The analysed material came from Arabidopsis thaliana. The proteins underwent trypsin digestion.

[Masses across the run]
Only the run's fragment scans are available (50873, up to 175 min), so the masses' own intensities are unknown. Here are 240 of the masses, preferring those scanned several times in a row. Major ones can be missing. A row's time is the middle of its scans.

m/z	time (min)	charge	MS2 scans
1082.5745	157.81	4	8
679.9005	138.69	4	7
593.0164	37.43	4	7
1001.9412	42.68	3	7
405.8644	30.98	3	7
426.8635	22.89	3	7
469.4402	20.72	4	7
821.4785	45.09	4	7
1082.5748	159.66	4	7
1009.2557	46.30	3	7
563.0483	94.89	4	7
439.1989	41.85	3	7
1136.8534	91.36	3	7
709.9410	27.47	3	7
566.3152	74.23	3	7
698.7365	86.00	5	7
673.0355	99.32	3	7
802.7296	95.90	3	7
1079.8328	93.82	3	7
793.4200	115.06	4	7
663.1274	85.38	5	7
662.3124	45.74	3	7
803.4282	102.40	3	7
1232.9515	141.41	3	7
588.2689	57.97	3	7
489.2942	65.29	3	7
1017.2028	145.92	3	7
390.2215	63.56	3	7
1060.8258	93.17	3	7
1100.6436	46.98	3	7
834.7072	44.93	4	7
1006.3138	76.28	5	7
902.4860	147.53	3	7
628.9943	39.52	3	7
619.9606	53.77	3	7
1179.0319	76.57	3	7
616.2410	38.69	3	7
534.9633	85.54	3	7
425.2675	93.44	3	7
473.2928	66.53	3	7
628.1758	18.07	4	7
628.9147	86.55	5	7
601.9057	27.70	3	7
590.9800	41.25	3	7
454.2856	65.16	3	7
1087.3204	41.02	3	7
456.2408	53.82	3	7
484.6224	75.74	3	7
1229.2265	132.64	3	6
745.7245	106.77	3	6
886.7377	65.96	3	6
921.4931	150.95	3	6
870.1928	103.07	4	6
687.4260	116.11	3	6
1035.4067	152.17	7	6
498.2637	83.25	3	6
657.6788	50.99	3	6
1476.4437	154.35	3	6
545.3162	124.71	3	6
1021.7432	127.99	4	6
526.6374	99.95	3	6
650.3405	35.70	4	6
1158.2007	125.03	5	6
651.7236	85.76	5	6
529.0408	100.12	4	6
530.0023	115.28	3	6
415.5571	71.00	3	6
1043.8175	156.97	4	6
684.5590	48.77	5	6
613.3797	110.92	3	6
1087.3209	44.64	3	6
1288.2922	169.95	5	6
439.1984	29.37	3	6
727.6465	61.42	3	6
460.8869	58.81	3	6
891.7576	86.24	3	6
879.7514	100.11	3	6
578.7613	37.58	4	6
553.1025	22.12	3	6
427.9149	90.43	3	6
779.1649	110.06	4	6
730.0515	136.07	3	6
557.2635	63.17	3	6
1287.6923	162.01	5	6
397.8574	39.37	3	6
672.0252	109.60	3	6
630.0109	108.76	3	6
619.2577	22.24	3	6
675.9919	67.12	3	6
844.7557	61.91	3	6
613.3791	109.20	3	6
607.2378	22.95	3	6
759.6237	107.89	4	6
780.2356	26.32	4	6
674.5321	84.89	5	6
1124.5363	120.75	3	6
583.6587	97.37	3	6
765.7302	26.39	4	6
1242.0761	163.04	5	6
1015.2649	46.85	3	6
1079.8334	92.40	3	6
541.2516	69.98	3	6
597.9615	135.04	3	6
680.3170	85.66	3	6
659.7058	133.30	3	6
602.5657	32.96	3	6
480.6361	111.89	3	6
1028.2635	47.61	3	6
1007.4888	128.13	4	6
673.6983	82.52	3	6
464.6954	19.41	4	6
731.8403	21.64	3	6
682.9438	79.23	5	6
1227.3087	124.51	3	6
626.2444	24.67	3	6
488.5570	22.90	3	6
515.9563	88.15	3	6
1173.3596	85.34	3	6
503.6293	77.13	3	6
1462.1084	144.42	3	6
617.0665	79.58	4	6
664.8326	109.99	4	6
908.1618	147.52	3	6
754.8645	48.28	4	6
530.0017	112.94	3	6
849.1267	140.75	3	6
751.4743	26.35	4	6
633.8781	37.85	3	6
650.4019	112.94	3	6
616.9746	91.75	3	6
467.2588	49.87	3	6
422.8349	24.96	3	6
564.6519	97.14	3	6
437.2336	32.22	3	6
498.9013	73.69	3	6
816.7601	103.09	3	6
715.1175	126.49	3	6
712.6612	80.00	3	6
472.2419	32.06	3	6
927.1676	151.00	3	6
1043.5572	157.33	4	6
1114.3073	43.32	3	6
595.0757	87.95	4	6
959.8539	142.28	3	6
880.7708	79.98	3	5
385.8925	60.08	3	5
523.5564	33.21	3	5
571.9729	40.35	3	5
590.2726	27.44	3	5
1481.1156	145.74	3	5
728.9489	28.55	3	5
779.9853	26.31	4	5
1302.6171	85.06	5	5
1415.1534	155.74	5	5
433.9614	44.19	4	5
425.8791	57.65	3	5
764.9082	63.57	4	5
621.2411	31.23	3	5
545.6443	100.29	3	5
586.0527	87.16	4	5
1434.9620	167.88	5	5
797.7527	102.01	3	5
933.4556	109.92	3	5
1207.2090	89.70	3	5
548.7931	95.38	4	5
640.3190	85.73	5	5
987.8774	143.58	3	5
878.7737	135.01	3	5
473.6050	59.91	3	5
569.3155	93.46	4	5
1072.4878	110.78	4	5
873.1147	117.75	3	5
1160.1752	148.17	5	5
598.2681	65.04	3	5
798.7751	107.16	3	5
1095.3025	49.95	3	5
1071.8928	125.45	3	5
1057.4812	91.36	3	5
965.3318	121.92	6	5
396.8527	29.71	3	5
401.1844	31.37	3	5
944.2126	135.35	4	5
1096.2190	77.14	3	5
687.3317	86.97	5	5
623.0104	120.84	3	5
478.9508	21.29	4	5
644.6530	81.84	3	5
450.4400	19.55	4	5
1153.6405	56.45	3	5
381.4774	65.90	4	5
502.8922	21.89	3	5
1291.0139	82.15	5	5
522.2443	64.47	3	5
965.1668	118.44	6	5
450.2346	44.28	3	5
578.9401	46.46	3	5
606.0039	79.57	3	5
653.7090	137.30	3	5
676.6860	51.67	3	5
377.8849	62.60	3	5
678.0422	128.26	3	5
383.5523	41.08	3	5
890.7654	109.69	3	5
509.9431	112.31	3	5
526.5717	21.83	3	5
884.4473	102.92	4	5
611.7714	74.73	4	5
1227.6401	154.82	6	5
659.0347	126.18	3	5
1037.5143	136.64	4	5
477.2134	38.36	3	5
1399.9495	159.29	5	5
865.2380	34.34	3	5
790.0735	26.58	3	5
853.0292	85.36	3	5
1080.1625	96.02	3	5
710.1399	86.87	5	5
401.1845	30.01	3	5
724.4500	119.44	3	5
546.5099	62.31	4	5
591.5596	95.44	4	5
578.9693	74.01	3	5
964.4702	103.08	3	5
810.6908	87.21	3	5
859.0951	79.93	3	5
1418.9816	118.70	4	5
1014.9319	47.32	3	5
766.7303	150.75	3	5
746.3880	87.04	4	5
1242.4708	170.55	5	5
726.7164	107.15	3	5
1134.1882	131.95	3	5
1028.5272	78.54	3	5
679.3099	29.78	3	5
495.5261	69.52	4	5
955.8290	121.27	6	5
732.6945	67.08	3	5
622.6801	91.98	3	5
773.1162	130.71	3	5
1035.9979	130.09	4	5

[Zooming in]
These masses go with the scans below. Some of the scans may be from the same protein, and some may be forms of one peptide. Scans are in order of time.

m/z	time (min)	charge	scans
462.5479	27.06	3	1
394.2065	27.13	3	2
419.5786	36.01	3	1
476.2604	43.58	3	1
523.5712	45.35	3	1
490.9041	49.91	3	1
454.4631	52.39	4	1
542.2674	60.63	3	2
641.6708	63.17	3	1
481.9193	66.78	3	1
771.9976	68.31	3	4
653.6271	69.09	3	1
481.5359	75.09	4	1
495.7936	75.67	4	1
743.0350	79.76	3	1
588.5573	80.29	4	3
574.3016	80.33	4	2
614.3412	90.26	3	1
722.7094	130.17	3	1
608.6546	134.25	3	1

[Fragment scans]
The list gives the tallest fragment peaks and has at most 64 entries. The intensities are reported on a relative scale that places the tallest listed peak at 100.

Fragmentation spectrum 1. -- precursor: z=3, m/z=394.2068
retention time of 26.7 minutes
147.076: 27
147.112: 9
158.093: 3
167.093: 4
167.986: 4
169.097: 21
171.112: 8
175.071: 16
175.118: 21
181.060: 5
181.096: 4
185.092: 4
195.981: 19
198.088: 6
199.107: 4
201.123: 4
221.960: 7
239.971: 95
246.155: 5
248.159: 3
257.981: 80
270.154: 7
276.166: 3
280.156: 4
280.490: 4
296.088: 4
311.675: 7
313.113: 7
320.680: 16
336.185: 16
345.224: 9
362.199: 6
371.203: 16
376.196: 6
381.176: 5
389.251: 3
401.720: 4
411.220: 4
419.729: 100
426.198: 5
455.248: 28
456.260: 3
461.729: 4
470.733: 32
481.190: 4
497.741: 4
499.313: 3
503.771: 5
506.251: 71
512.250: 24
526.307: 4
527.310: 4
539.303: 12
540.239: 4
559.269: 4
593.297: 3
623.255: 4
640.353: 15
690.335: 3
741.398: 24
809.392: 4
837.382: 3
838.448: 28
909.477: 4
Peptide: SSPAPTTH(+57.02)VAR
Match confidence: strong, 90%
Identified fragments:
mz,ion
175.118,y1 +R
246.155,y2 +A
345.224,y3 +V
539.303,y4 +H(+57.02)
270.154,y4++
640.353,y5 +T
320.680,y5++
741.398,y6 +T
371.203,y6++
838.448,y7 +P
419.729,y7++
455.248,y8++ +A
503.771,y9++ +P
336.185,y9+++
175.071,b2 +SS
158.093,y1-NH3
311.675,y5-H2O++
362.199,y6-H2O++
411.220,y7-NH3++
147.076,a2
169.097,int PA
171.112,int VA
181.096,int PT-H2O
185.092,int SP
199.107,int PT

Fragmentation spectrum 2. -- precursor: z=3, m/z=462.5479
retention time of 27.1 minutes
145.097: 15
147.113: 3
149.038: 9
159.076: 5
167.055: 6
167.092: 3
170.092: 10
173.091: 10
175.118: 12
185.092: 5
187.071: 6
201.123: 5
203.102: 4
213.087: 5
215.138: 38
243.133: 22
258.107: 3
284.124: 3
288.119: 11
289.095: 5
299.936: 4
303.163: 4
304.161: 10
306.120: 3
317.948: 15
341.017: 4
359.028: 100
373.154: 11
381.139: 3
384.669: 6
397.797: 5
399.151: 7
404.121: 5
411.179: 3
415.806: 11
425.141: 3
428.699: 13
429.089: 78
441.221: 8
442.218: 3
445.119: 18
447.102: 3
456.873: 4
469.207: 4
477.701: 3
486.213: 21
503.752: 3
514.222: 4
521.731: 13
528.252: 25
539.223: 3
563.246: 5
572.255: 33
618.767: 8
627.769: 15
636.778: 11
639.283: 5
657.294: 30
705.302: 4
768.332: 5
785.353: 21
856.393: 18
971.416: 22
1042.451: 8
Peptide: IETADAQESHER
Match confidence: very strong, 99%
Identified fragments:
mz,ion
175.118,y1 +R
304.161,y2 +E
441.221,y3 +H
528.252,y4 +S
657.294,y5 +E
785.353,y6 +Q
856.393,y7 +A
428.699,y7++
971.416,y8 +D
486.213,y8++
1042.451,y9 +A
521.731,y9++
572.255,y10++ +T
636.778,y11++ +E
243.133,b2 +IE
639.283,y5-H2O
768.332,y6-NH3
384.669,y6-NH3++
477.701,y8-NH3++
563.246,y10-H2O++
627.769,y11-H2O++
215.138,a2
456.873,prec-NH3+++
145.097,int TA-CO
159.076,int AD-CO
173.091,int TA
187.071,int AD
258.107,int QE
288.119,int TAD

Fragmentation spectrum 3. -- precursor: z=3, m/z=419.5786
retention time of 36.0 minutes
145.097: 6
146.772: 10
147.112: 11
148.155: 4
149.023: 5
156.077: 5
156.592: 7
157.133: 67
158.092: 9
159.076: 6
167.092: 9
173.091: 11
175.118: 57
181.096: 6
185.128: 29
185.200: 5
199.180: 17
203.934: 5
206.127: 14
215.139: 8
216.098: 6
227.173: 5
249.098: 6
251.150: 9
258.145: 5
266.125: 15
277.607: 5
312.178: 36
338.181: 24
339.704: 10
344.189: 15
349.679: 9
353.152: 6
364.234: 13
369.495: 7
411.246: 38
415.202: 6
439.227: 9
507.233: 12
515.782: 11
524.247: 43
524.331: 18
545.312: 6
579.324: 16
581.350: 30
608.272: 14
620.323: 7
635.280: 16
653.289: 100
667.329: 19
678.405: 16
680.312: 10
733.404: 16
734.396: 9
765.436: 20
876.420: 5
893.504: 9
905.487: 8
Peptide: ILHQSPGLVHR
Match confidence: very strong, 99%
Identified fragments:
mz,ion
175.118,y1 +R
312.178,y2 +H
156.592,y2++
411.246,y3 +V
206.127,y3++
524.331,y4 +L
581.350,y5 +G
678.405,y6 +P
339.704,y6++
765.436,y7 +S
893.504,y8 +Q
515.782,y9++ +H
344.189,y9+++
227.173,b2 +IL
364.234,b3 +H
579.324,b5 +QS
733.404,b7 +PG
158.092,y1-NH3
199.180,a2

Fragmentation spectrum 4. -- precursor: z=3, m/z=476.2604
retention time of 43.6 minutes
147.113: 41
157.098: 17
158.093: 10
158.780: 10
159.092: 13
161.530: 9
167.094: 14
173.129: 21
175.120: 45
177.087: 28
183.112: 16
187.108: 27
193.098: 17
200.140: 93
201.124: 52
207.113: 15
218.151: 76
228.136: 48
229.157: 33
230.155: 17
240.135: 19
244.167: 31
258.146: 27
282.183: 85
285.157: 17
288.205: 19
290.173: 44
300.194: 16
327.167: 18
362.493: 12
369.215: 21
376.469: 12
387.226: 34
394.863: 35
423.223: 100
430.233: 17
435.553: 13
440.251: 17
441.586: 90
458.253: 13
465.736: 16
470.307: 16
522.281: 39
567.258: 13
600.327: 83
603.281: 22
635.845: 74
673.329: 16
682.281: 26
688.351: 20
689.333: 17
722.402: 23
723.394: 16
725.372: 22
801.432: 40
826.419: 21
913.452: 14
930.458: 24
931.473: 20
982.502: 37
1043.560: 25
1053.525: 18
Peptide: (+57.02)-VAGVLETNRPDAK
Match confidence: strong, 85%
Identified fragments:
mz,ion
147.113,y1 +K
218.151,y2 +A
167.094,y3++ +D
430.233,y4 +P
801.432,y7 +TNR
930.458,y8 +E
465.736,y8++
1043.560,y9 +L
522.281,y9++
600.327,y11++ +GV
635.845,y12++ +A
157.098,b1 +(+57.02)-V
228.136,b2 +A
285.157,b3 +G
201.124,y2-NH3
913.452,y8-NH3
200.140,a2

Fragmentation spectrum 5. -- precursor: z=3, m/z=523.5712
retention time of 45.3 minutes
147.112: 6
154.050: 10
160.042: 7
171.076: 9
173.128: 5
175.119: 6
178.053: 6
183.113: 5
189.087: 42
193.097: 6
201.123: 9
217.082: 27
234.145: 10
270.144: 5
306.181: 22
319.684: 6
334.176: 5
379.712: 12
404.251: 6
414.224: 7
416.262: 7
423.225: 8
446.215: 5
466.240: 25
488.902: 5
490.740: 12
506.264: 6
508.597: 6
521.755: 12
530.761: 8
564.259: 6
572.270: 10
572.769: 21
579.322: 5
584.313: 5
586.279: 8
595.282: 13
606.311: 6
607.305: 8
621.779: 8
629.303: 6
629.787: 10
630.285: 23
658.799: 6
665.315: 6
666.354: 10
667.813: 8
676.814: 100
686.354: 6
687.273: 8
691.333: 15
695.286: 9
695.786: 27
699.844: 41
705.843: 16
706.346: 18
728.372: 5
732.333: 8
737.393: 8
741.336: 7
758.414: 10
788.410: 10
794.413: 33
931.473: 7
Peptide: SEYEEHGASYIQR
Match confidence: very strong, 99%
Identified fragments:
mz,ion
175.119,y1 +R
416.262,y3 +IQ
579.322,y4 +Y
666.354,y5 +S
737.393,y6 +A
794.413,y7 +G
931.473,y8 +H
466.240,y8++
530.761,y9++ +E
595.282,y10++ +E
676.814,y11++ +Y
741.336,y12++ +E
217.082,b2 +SE
521.755,y9-H2O++
586.279,y10-H2O++
667.813,y11-H2O++
732.333,y12-H2O++
189.087,a2

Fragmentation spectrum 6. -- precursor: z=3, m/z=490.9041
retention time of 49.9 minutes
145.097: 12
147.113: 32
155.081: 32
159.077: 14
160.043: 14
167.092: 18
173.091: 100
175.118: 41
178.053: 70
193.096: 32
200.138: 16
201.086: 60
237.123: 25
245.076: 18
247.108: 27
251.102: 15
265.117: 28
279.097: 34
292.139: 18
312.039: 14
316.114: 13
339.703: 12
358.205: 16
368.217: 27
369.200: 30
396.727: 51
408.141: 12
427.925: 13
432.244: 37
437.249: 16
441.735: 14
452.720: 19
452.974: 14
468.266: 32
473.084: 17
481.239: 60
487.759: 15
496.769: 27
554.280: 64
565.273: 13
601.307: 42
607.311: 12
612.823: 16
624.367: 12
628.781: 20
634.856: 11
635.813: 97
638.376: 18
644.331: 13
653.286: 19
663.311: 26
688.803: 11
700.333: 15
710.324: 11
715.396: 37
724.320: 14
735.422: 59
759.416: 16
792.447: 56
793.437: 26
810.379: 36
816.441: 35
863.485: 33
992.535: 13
Peptide: AEYDEAGPGIVH(+57.02)R
Match confidence: strong, 90%
Identified fragments:
mz,ion
175.118,y1 +R
369.200,y2 +H(+57.02)
468.266,y3 +V
638.376,y5 +GI
735.422,y6 +P
368.217,y6++
792.447,y7 +G
396.727,y7++
863.485,y8 +A
432.244,y8++
992.535,y9 +E
496.769,y9++
554.280,y10++ +D
635.813,y11++ +Y
700.333,y12++ +E
201.086,b2 +AE
487.759,y9-H2O++
173.091,a2
155.081,int GP
245.076,int DE
251.102,int YD-CO
279.097,int YD
316.114,int DEA
408.141,int EYD

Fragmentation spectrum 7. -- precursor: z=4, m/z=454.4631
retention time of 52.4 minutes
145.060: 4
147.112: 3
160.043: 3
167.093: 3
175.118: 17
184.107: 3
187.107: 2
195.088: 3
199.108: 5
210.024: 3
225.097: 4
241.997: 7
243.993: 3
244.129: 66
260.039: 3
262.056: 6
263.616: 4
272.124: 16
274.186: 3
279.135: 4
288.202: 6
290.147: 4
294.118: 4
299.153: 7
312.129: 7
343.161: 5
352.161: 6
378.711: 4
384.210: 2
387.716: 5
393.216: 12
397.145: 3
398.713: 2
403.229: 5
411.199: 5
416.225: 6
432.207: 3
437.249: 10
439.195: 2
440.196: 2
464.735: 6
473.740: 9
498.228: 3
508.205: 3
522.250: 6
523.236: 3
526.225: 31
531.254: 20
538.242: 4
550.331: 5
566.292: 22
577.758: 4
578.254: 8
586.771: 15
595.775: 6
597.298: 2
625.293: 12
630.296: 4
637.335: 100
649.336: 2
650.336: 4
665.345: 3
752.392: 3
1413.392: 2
Peptide: SSHVDVEDDGHSIYVR
Match confidence: very strong, 99%
Identified fragments:
mz,ion
175.118,y1 +R
274.186,y2 +V
437.249,y3 +Y
550.331,y4 +I
387.716,y6++ +HS
416.225,y7++ +G
473.740,y8++ +D
531.254,y9++ +D
595.775,y10++ +E
312.129,b3 +SSH
411.199,b4 +V
526.225,b5 +D
263.616,b5++
625.293,b6 +V
378.711,y6-H2O++
464.735,y8-H2O++
522.250,y9-H2O++
586.771,y10-H2O++
294.118,b3-H2O
498.228,a5
597.298,a6
352.161,int HVD
397.145,int DGHS
439.195,int SHVD

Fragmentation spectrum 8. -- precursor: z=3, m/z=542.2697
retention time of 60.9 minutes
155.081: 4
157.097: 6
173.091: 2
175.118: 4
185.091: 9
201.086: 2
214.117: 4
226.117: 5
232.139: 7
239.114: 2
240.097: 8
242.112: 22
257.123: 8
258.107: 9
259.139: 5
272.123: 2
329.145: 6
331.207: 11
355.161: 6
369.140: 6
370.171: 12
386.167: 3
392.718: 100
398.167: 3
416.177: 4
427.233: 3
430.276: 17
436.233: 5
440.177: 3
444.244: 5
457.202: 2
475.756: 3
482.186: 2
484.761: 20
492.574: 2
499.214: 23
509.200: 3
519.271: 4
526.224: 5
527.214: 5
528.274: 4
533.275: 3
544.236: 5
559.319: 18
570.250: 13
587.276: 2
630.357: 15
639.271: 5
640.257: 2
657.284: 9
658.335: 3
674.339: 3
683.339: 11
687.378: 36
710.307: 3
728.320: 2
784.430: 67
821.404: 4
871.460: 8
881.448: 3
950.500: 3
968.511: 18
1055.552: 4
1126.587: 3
Peptide: (+42.01)-AQQEASPSPGAEVVGR
Match confidence: very strong, 99%
Identified fragments:
mz,ion
175.118,y1 +R
232.139,y2 +G
331.207,y3 +V
430.276,y4 +V
559.319,y5 +E
630.357,y6 +A
687.378,y7 +G
784.430,y8 +P
392.718,y8++
871.460,y9 +S
436.233,y9++
968.511,y10 +P
484.761,y10++
1055.552,y11 +S
528.274,y11++
1126.587,y12 +A
242.112,b2 +(+42.01)-AQ
370.171,b3 +Q
499.214,b4 +E
570.250,b5 +A
657.284,b6 +S
427.233,y9-H2O++
950.500,y10-H2O
475.756,y10-H2O++
519.271,y11-H2O++
683.339,y14-H2O++
482.186,b4-NH3
639.271,b6-H2O
640.257,b6-NH3
214.117,a2
155.081,int PG
157.097,int VG
173.091,int EA-CO
185.091,int SP
201.086,int EA
226.117,int PGA
240.097,int QE-H2O
257.123,int QQ
258.107,int QE
272.123,int SPS
329.145,int QEA
355.161,int PGAE
386.167,int QQE
416.177,int QEAS
457.202,int QQEA

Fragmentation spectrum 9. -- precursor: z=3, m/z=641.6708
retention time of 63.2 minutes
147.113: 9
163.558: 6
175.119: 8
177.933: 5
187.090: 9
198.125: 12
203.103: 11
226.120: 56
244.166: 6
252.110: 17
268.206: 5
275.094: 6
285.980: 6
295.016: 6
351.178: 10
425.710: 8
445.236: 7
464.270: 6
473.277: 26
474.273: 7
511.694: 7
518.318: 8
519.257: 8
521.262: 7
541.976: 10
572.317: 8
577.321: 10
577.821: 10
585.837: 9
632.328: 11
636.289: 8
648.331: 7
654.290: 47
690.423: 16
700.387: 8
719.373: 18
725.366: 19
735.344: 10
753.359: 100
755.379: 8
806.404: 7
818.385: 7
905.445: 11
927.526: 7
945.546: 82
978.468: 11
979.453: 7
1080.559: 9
Peptide: GH(+57.02)VTSDVPQPGTPAYIVK
Match confidence: very weak, 30%
Also possible: (+57.02)-GHVTSDVPQPGTPAYIVK (very weak, 10%)
Identified fragments (best match):
mz,ion
147.113,y1 +K
690.423,y6
945.546,y9 +PGT
473.277,y9++
585.837,y11++ +PQ
252.110,b2 +GH(+57.02)
351.178,b3 +V
654.290,b6 +TSD
753.359,b7 +V
425.710,b8++ +P
978.468,b9 +Q
464.270,y9-H2O++
577.321,y11-NH3++
735.344,b7-H2O
725.366,a7
198.125,int PQ-CO
226.120,int PQ
577.821,y11-NH3++ 13C

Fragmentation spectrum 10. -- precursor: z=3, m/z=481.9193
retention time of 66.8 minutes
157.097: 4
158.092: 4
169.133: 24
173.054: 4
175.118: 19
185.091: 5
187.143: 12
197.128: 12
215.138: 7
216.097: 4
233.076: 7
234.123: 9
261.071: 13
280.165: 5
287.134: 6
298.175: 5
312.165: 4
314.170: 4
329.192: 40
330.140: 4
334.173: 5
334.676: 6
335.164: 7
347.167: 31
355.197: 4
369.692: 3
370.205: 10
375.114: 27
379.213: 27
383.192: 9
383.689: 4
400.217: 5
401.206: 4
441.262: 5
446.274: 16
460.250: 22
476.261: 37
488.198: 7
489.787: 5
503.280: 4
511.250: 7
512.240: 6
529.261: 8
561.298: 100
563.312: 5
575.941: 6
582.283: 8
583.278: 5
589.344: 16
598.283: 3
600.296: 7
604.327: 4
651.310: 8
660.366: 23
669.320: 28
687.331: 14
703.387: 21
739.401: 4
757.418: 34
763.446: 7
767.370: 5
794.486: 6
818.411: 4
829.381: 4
Peptide: QSALEASPVTIGDR
Match confidence: very strong, 99%
Identified fragments:
mz,ion
175.118,y1 +R
347.167,y3 +GD
460.250,y4 +I
561.298,y5 +T
660.366,y6 +V
757.418,y7 +P
379.213,y7++
216.097,b2 +QS
287.134,b3 +A
400.217,b4 +L
529.261,b5 +E
600.296,b6 +A
687.331,b7 +S
158.092,y1-NH3
330.140,y3-NH3
739.401,y7-H2O
370.205,y7-H2O++
383.192,b4-NH3
511.250,b5-H2O
582.283,b6-H2O
669.320,b7-H2O
157.097,int SP-CO
169.133,int PV-CO
173.054,int GD
185.091,int SP
187.143,int TI-CO
197.128,int PV
215.138,int TI
280.165,int PVT-H2O
298.175,int PVT
314.170,int ALE
355.197,int ASPV

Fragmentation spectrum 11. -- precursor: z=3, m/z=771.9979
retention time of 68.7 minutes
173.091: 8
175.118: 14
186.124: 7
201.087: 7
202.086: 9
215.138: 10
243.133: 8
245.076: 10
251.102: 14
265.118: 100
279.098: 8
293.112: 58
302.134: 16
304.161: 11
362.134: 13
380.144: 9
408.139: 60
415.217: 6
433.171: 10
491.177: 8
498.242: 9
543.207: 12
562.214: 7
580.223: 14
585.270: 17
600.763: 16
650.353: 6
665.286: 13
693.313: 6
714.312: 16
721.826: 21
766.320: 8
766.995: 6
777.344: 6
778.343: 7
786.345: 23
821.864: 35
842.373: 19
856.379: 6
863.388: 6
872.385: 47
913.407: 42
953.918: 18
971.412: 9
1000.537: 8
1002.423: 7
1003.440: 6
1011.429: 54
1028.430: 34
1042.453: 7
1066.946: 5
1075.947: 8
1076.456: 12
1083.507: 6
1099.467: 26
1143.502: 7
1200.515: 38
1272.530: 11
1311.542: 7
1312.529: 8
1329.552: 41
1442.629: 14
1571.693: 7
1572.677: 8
Peptide: YEDYTAEIETADAQESH(+57.02)ER
Match confidence: moderate, 75%
Identified fragments:
mz,ion
175.118,y1 +R
304.161,y2 +E
498.242,y3 +H(+57.02)
585.270,y4 +S
714.312,y5 +E
842.373,y6 +Q
913.407,y7 +A
1028.430,y8 +D
1099.467,y9 +A
1200.515,y10 +T
600.763,y10++
1329.552,y11 +E
665.286,y11++
1442.629,y12 +I
721.826,y12++
1571.693,y13 +E
786.345,y13++
821.864,y14++ +A
872.385,y15++ +T
953.918,y16++ +Y
1011.429,y17++ +D
1075.947,y18++ +E
293.112,b2 +YE
408.139,b3 +D
1311.542,y11-H2O
1312.529,y11-NH3
777.344,y13-H2O++
863.388,y15-H2O++
1002.423,y17-H2O++
1066.946,y18-H2O++
265.118,a2
380.144,a3
766.320,prec-NH3+++
173.091,int TA
201.087,int AE
215.138,int EI-CO
243.133,int EI
245.076,int ED
251.102,int DY-CO
279.098,int DY
302.134,int TAE
415.217,int TAEI
1076.456,y18++ 13C

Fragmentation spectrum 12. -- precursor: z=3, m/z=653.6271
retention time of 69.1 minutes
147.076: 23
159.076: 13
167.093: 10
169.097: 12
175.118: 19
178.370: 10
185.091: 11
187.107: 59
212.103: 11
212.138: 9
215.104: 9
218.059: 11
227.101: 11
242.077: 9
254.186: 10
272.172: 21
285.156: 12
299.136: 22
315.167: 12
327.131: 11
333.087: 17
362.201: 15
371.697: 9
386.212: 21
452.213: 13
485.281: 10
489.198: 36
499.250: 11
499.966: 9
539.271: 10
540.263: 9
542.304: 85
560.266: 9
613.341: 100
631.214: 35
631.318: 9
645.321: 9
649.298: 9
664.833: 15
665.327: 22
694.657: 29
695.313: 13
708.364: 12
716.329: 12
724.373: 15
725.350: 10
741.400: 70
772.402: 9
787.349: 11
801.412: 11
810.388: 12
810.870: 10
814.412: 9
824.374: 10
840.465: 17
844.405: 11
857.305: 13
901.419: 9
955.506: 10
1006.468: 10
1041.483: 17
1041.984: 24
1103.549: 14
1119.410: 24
Peptide: GC(+57.02)DPNSPEFDVQAGVNPR
Match confidence: very strong, 99%
Identified fragments:
mz,ion
175.118,y1 +R
272.172,y2 +P
386.212,y3 +N
485.281,y4 +V
542.304,y5 +G
613.341,y6 +A
741.400,y7 +Q
840.465,y8 +V
664.833,y12++
218.059,b2 +GC(+57.02)
333.087,b3 +D
631.214,b6 +PNS
857.305,b8 +PE
1119.410,b10 +FD
724.373,y7-NH3
185.091,int SP
187.107,int DV-CO
212.103,int PN
215.104,int DV
227.101,int PE
299.136,int PNS
327.131,int DPN
489.198,int PEFD
716.329,int PEFDVQ

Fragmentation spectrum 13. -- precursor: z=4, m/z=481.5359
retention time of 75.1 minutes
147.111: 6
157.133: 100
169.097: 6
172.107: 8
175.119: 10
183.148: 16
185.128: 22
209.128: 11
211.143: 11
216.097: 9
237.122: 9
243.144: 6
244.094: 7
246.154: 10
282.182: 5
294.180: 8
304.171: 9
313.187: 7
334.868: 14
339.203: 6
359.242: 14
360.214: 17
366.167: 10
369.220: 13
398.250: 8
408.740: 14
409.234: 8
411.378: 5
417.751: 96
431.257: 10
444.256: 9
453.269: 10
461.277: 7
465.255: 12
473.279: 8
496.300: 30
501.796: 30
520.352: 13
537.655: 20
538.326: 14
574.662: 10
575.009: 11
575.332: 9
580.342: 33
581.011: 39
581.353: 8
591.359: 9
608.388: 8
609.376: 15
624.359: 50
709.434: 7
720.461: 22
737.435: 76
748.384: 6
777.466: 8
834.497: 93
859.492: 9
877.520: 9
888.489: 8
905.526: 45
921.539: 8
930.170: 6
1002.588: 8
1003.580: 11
Peptide: AIQLRPLEPAPIQHLAR
Match confidence: very strong, 99%
Identified fragments:
mz,ion
175.119,y1 +R
246.154,y2 +A
359.242,y3 +L
496.300,y4 +H
624.359,y5 +Q
737.435,y6 +I
369.220,y6++
834.497,y7 +P
417.751,y7++
905.526,y8 +A
453.269,y8++
1002.588,y9 +P
501.796,y9++
334.868,y9+++
537.655,y14+++
580.342,y15+++ +Q
185.128,b2 +AI
313.187,b3 +Q
921.539,b8
461.277,b8++
304.171,y5-NH3++
409.234,y7-NH3++
888.489,y8-NH3
157.133,a2
169.097,int PA
183.148,int PL-CO
211.143,int PL
282.182,int API
339.203,int PIQ
398.250,int QLR

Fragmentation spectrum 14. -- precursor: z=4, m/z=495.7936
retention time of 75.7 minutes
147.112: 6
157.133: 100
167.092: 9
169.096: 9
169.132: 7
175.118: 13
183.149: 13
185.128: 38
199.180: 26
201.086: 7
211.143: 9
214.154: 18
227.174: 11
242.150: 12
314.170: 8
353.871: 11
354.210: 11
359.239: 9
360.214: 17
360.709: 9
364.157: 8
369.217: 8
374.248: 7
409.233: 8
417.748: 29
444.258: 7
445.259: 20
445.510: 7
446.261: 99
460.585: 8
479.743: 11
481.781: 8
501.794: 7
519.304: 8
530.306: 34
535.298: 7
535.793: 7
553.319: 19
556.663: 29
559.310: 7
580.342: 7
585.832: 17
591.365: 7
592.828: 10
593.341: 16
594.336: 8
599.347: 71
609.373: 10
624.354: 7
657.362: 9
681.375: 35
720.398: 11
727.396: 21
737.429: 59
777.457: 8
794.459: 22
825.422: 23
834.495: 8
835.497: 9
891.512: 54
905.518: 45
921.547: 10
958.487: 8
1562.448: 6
Against scan 13, the neutral mass is about 57.03 Da heavier. The peaks in common include scan 13's b2, b8, y1 and y3. Shifted by that mass, divided by the ion's charge: that scan's y4 to 553.319, y5 to 681.375, y6 to 794.459, y7 to 891.512, y7++ to 446.261.
Peptide: AIQLRPLEPAPIQH(+57.02)LAR
Match confidence: strong, 90%
Identified fragments:
mz,ion
175.118,y1 +R
359.239,y3 +LA
553.319,y4 +H(+57.02)
681.375,y5 +Q
794.459,y6 +I
891.512,y7 +P
446.261,y7++
481.781,y8++ +A
530.306,y9++ +P
353.871,y9+++
834.495,y14++
556.663,y14+++
417.748,y14++++
599.347,y15+++ +Q
185.128,b2 +AI
921.547,b8
157.133,a2
169.096,int PA
183.149,int PL-CO
211.143,int PL
214.154,int IQ-CO
242.150,int IQ

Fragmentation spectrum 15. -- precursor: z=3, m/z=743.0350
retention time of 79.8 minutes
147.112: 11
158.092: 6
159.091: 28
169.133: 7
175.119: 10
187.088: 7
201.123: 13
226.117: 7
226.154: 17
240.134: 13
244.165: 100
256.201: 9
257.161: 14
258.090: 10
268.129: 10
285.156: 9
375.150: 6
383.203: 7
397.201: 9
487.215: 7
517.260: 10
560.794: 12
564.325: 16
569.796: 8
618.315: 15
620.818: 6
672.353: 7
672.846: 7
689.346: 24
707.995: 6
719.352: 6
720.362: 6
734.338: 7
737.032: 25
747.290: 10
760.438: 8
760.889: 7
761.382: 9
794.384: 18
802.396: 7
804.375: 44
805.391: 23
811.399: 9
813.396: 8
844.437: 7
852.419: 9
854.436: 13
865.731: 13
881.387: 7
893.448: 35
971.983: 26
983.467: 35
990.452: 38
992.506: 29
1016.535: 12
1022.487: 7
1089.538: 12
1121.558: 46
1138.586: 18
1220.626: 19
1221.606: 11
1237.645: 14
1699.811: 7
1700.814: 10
Peptide: no peptide assigned

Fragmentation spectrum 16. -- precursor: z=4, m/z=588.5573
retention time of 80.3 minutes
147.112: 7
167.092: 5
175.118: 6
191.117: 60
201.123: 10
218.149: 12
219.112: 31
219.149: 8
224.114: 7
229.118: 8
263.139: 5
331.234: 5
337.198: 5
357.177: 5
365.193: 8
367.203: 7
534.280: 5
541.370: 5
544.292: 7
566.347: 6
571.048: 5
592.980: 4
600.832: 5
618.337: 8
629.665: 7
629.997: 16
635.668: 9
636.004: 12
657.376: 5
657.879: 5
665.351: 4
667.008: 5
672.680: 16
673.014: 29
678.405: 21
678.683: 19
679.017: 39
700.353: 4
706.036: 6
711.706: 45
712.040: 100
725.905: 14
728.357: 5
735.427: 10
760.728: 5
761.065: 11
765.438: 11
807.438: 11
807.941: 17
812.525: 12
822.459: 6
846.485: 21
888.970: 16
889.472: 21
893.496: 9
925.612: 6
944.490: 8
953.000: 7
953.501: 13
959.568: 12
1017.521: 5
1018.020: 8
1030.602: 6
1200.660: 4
Against scan 3, the neutral mass is about 1094.49 Da heavier. Recurring here: scan 3's y1, y6, y7 and y8.
Peptide: AFVEQYYHILH(+57.02)QSPGLVHR
Match confidence: moderate, 75%
Identified fragments:
mz,ion
175.118,y1 +R
678.405,y6
765.438,y7 +S
893.496,y8 +Q
544.292,y9++ +H(+57.02)
1200.660,y10 +L
600.832,y10++
657.376,y11++ +I
725.905,y12++ +H
807.438,y13++ +Y
888.970,y14++ +Y
592.980,y14+++
953.000,y15++ +Q
635.668,y15+++
1017.521,y16++ +E
678.683,y16+++
711.706,y17+++ +V
760.728,y18+++ +F
219.112,b2 +AF
944.490,y15-NH3++
191.117,a2
357.177,int VEQ
636.004,y15+++ 13C
657.879,y11++ 13C
679.017,y16+++ 13C
712.040,y17+++ 13C
761.065,y18+++ 13C
807.941,y13++ 13C
889.472,y14++ 13C
953.501,y15++ 13C
1018.020,y16++ 13C

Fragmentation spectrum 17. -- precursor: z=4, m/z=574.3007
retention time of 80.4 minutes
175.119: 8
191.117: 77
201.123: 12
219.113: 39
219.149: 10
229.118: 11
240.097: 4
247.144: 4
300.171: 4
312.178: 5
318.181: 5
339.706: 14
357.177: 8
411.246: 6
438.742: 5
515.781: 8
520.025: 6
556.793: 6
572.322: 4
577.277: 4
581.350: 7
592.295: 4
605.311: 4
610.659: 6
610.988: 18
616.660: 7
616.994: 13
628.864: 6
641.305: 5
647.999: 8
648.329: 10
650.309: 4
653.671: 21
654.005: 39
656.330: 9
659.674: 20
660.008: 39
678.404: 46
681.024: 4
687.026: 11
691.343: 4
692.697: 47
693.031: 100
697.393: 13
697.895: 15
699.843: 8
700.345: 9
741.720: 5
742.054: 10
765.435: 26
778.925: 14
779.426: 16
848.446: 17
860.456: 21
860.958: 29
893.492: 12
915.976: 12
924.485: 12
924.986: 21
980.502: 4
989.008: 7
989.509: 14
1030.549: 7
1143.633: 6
Against scan 3, this peptide measures about 1037.46 Da heavier. Recurring here: that scan's y2, y3, y5, y6, y6++, y7, y8 and y9++.
Peptide: AFVEQYYHILHQSPGLVHR
Match confidence: very strong, 99%
Identified fragments:
mz,ion
175.119,y1 +R
312.178,y2 +H
411.246,y3 +V
581.350,y5 +GL
678.404,y6 +P
339.706,y6++
765.435,y7 +S
893.492,y8 +Q
1030.549,y9 +H
515.781,y9++
1143.633,y10 +L
572.322,y10++
628.864,y11++ +I
697.393,y12++ +H
778.925,y13++ +Y
860.456,y14++ +Y
924.485,y15++ +Q
616.660,y15+++
989.008,y16++ +E
659.674,y16+++
692.697,y17+++ +V
741.720,y18+++ +F
219.113,b2 +AF
318.181,b3 +V
438.742,y8-NH3++
915.976,y15-NH3++
980.502,y16-NH3++
300.171,b3-H2O
191.117,a2
201.123,int VE-CO
219.149,int FV-CO
229.118,int VE
247.144,int FV
357.177,int VEQ
577.277,int YYHI
616.994,y15+++ 13C
660.008,y16+++ 13C
693.031,y17+++ 13C
697.895,y12++ 13C
742.054,y18+++ 13C
779.426,y13++ 13C
860.958,y14++ 13C
924.986,y15++ 13C
989.509,y16++ 13C

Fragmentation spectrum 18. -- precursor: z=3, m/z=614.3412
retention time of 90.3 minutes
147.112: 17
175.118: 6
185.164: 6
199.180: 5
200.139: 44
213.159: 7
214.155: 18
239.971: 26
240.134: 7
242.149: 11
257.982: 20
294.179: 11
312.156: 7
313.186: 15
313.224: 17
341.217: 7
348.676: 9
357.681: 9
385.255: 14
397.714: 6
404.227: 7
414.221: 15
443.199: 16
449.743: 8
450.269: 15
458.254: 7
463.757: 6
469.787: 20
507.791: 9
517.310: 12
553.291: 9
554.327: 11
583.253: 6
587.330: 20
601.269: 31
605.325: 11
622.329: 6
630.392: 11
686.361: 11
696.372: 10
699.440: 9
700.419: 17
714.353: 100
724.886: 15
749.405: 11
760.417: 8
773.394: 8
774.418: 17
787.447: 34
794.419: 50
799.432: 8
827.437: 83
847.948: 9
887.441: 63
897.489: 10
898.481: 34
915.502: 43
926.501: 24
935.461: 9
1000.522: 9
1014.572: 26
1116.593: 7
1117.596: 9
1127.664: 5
Peptide: unknown

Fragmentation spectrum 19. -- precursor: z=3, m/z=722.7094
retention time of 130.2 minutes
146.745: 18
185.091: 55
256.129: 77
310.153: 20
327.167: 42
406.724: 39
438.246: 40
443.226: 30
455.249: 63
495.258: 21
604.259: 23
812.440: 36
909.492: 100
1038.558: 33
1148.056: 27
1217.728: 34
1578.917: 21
Peptide: (+42.01)-AAAAFGQLNLEEPPPIWGSR
Match confidence: strong, 90%
Identified fragments:
mz,ion
812.440,y7
406.724,y7++
909.492,y8 +P
455.249,y8++
185.091,b2 +(+42.01)-AA
256.129,b3 +A
327.167,b4 +A

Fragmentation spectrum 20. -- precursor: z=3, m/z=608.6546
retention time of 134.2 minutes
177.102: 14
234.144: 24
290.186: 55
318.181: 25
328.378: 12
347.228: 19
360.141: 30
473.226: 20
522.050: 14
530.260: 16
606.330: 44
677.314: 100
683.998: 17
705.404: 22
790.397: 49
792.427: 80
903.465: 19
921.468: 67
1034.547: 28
Peptide: (+57.02)-FITEEILESVC(+57.02)VLSK
Match confidence: moderate, 70%
Identified fragments:
mz,ion
234.144,y2 +SK
347.228,y3 +L
606.330,y5 +C(+57.02)V
792.427,y7 +SV
921.468,y8 +E
1034.547,y9 +L
318.181,b2 +(+57.02)-FI
677.314,b5 +TEE
790.397,b6 +I
530.260,b4-H2O
177.102,a1
290.186,a2
360.141,int TEE
473.226,int ITEE

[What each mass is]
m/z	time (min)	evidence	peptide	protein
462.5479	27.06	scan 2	IETADAQESHER	NTF2
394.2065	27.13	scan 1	SSPAPTTH(+57.02)VAR	NTF2
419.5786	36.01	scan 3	ILHQSPGLVHR	NTF2
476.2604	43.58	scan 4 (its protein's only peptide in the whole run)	(+57.02)-VAGVLETNRPDAK	RPN7 (rests on one peptide)
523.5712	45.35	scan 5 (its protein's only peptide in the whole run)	SEYEEHGASYIQR	ARP4 (rests on one peptide)
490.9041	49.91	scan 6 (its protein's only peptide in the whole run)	AEYDEAGPGIVH(+57.02)R	ACT8 (or a close relative) (rests on one peptide)
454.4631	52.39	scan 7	SSHVDVEDDGHSIYVR	NTF2
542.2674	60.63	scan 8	(+42.01)-AQQEASPSPGAEVVGR	NTF2
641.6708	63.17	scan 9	GH(+57.02)VTSDVPQPGTPAYIVK (only a guess)	CLO, if the peptide is right
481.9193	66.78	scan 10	QSALEASPVTIGDR	NTF2
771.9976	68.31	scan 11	YEDYTAEIETADAQESH(+57.02)ER (uncertain)	NTF2, if the peptide is right
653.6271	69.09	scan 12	GC(+57.02)DPNSPEFDVQAGVNPR	CCR4-NOT transcription complex subunit 11 (A0A654G253)
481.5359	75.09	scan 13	AIQLRPLEPAPIQHLAR	CLO (or a close relative)
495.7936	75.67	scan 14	AIQLRPLEPAPIQH(+57.02)LAR	CLO (or a close relative)
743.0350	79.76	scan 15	unassigned	-
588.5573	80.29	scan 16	AFVEQYYHILH(+57.02)QSPGLVHR (uncertain)	NTF2, if the peptide is right
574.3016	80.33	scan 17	AFVEQYYHILHQSPGLVHR	NTF2
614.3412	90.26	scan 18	unassigned	-
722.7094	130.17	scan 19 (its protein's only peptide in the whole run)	(+42.01)-AAAAFGQLNLEEPPPIWGSR	CDKC-2 (rests on one peptide)
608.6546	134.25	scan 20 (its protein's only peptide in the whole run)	(+57.02)-FITEEILESVC(+57.02)VLSK (uncertain)	APUM6, if the peptide is right (rests on one peptide)

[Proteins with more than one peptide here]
- Scans 1, 2, 3, 7, 8, 10 and 17: 7 peptides of Nuclear transport factor 2 (NTF2, Q9FME2). These scans cover residues 2-36, 78-89, 239-249, 283-298 and 348-361 of its 460 residues. Scans 11 and 16 may belong here too.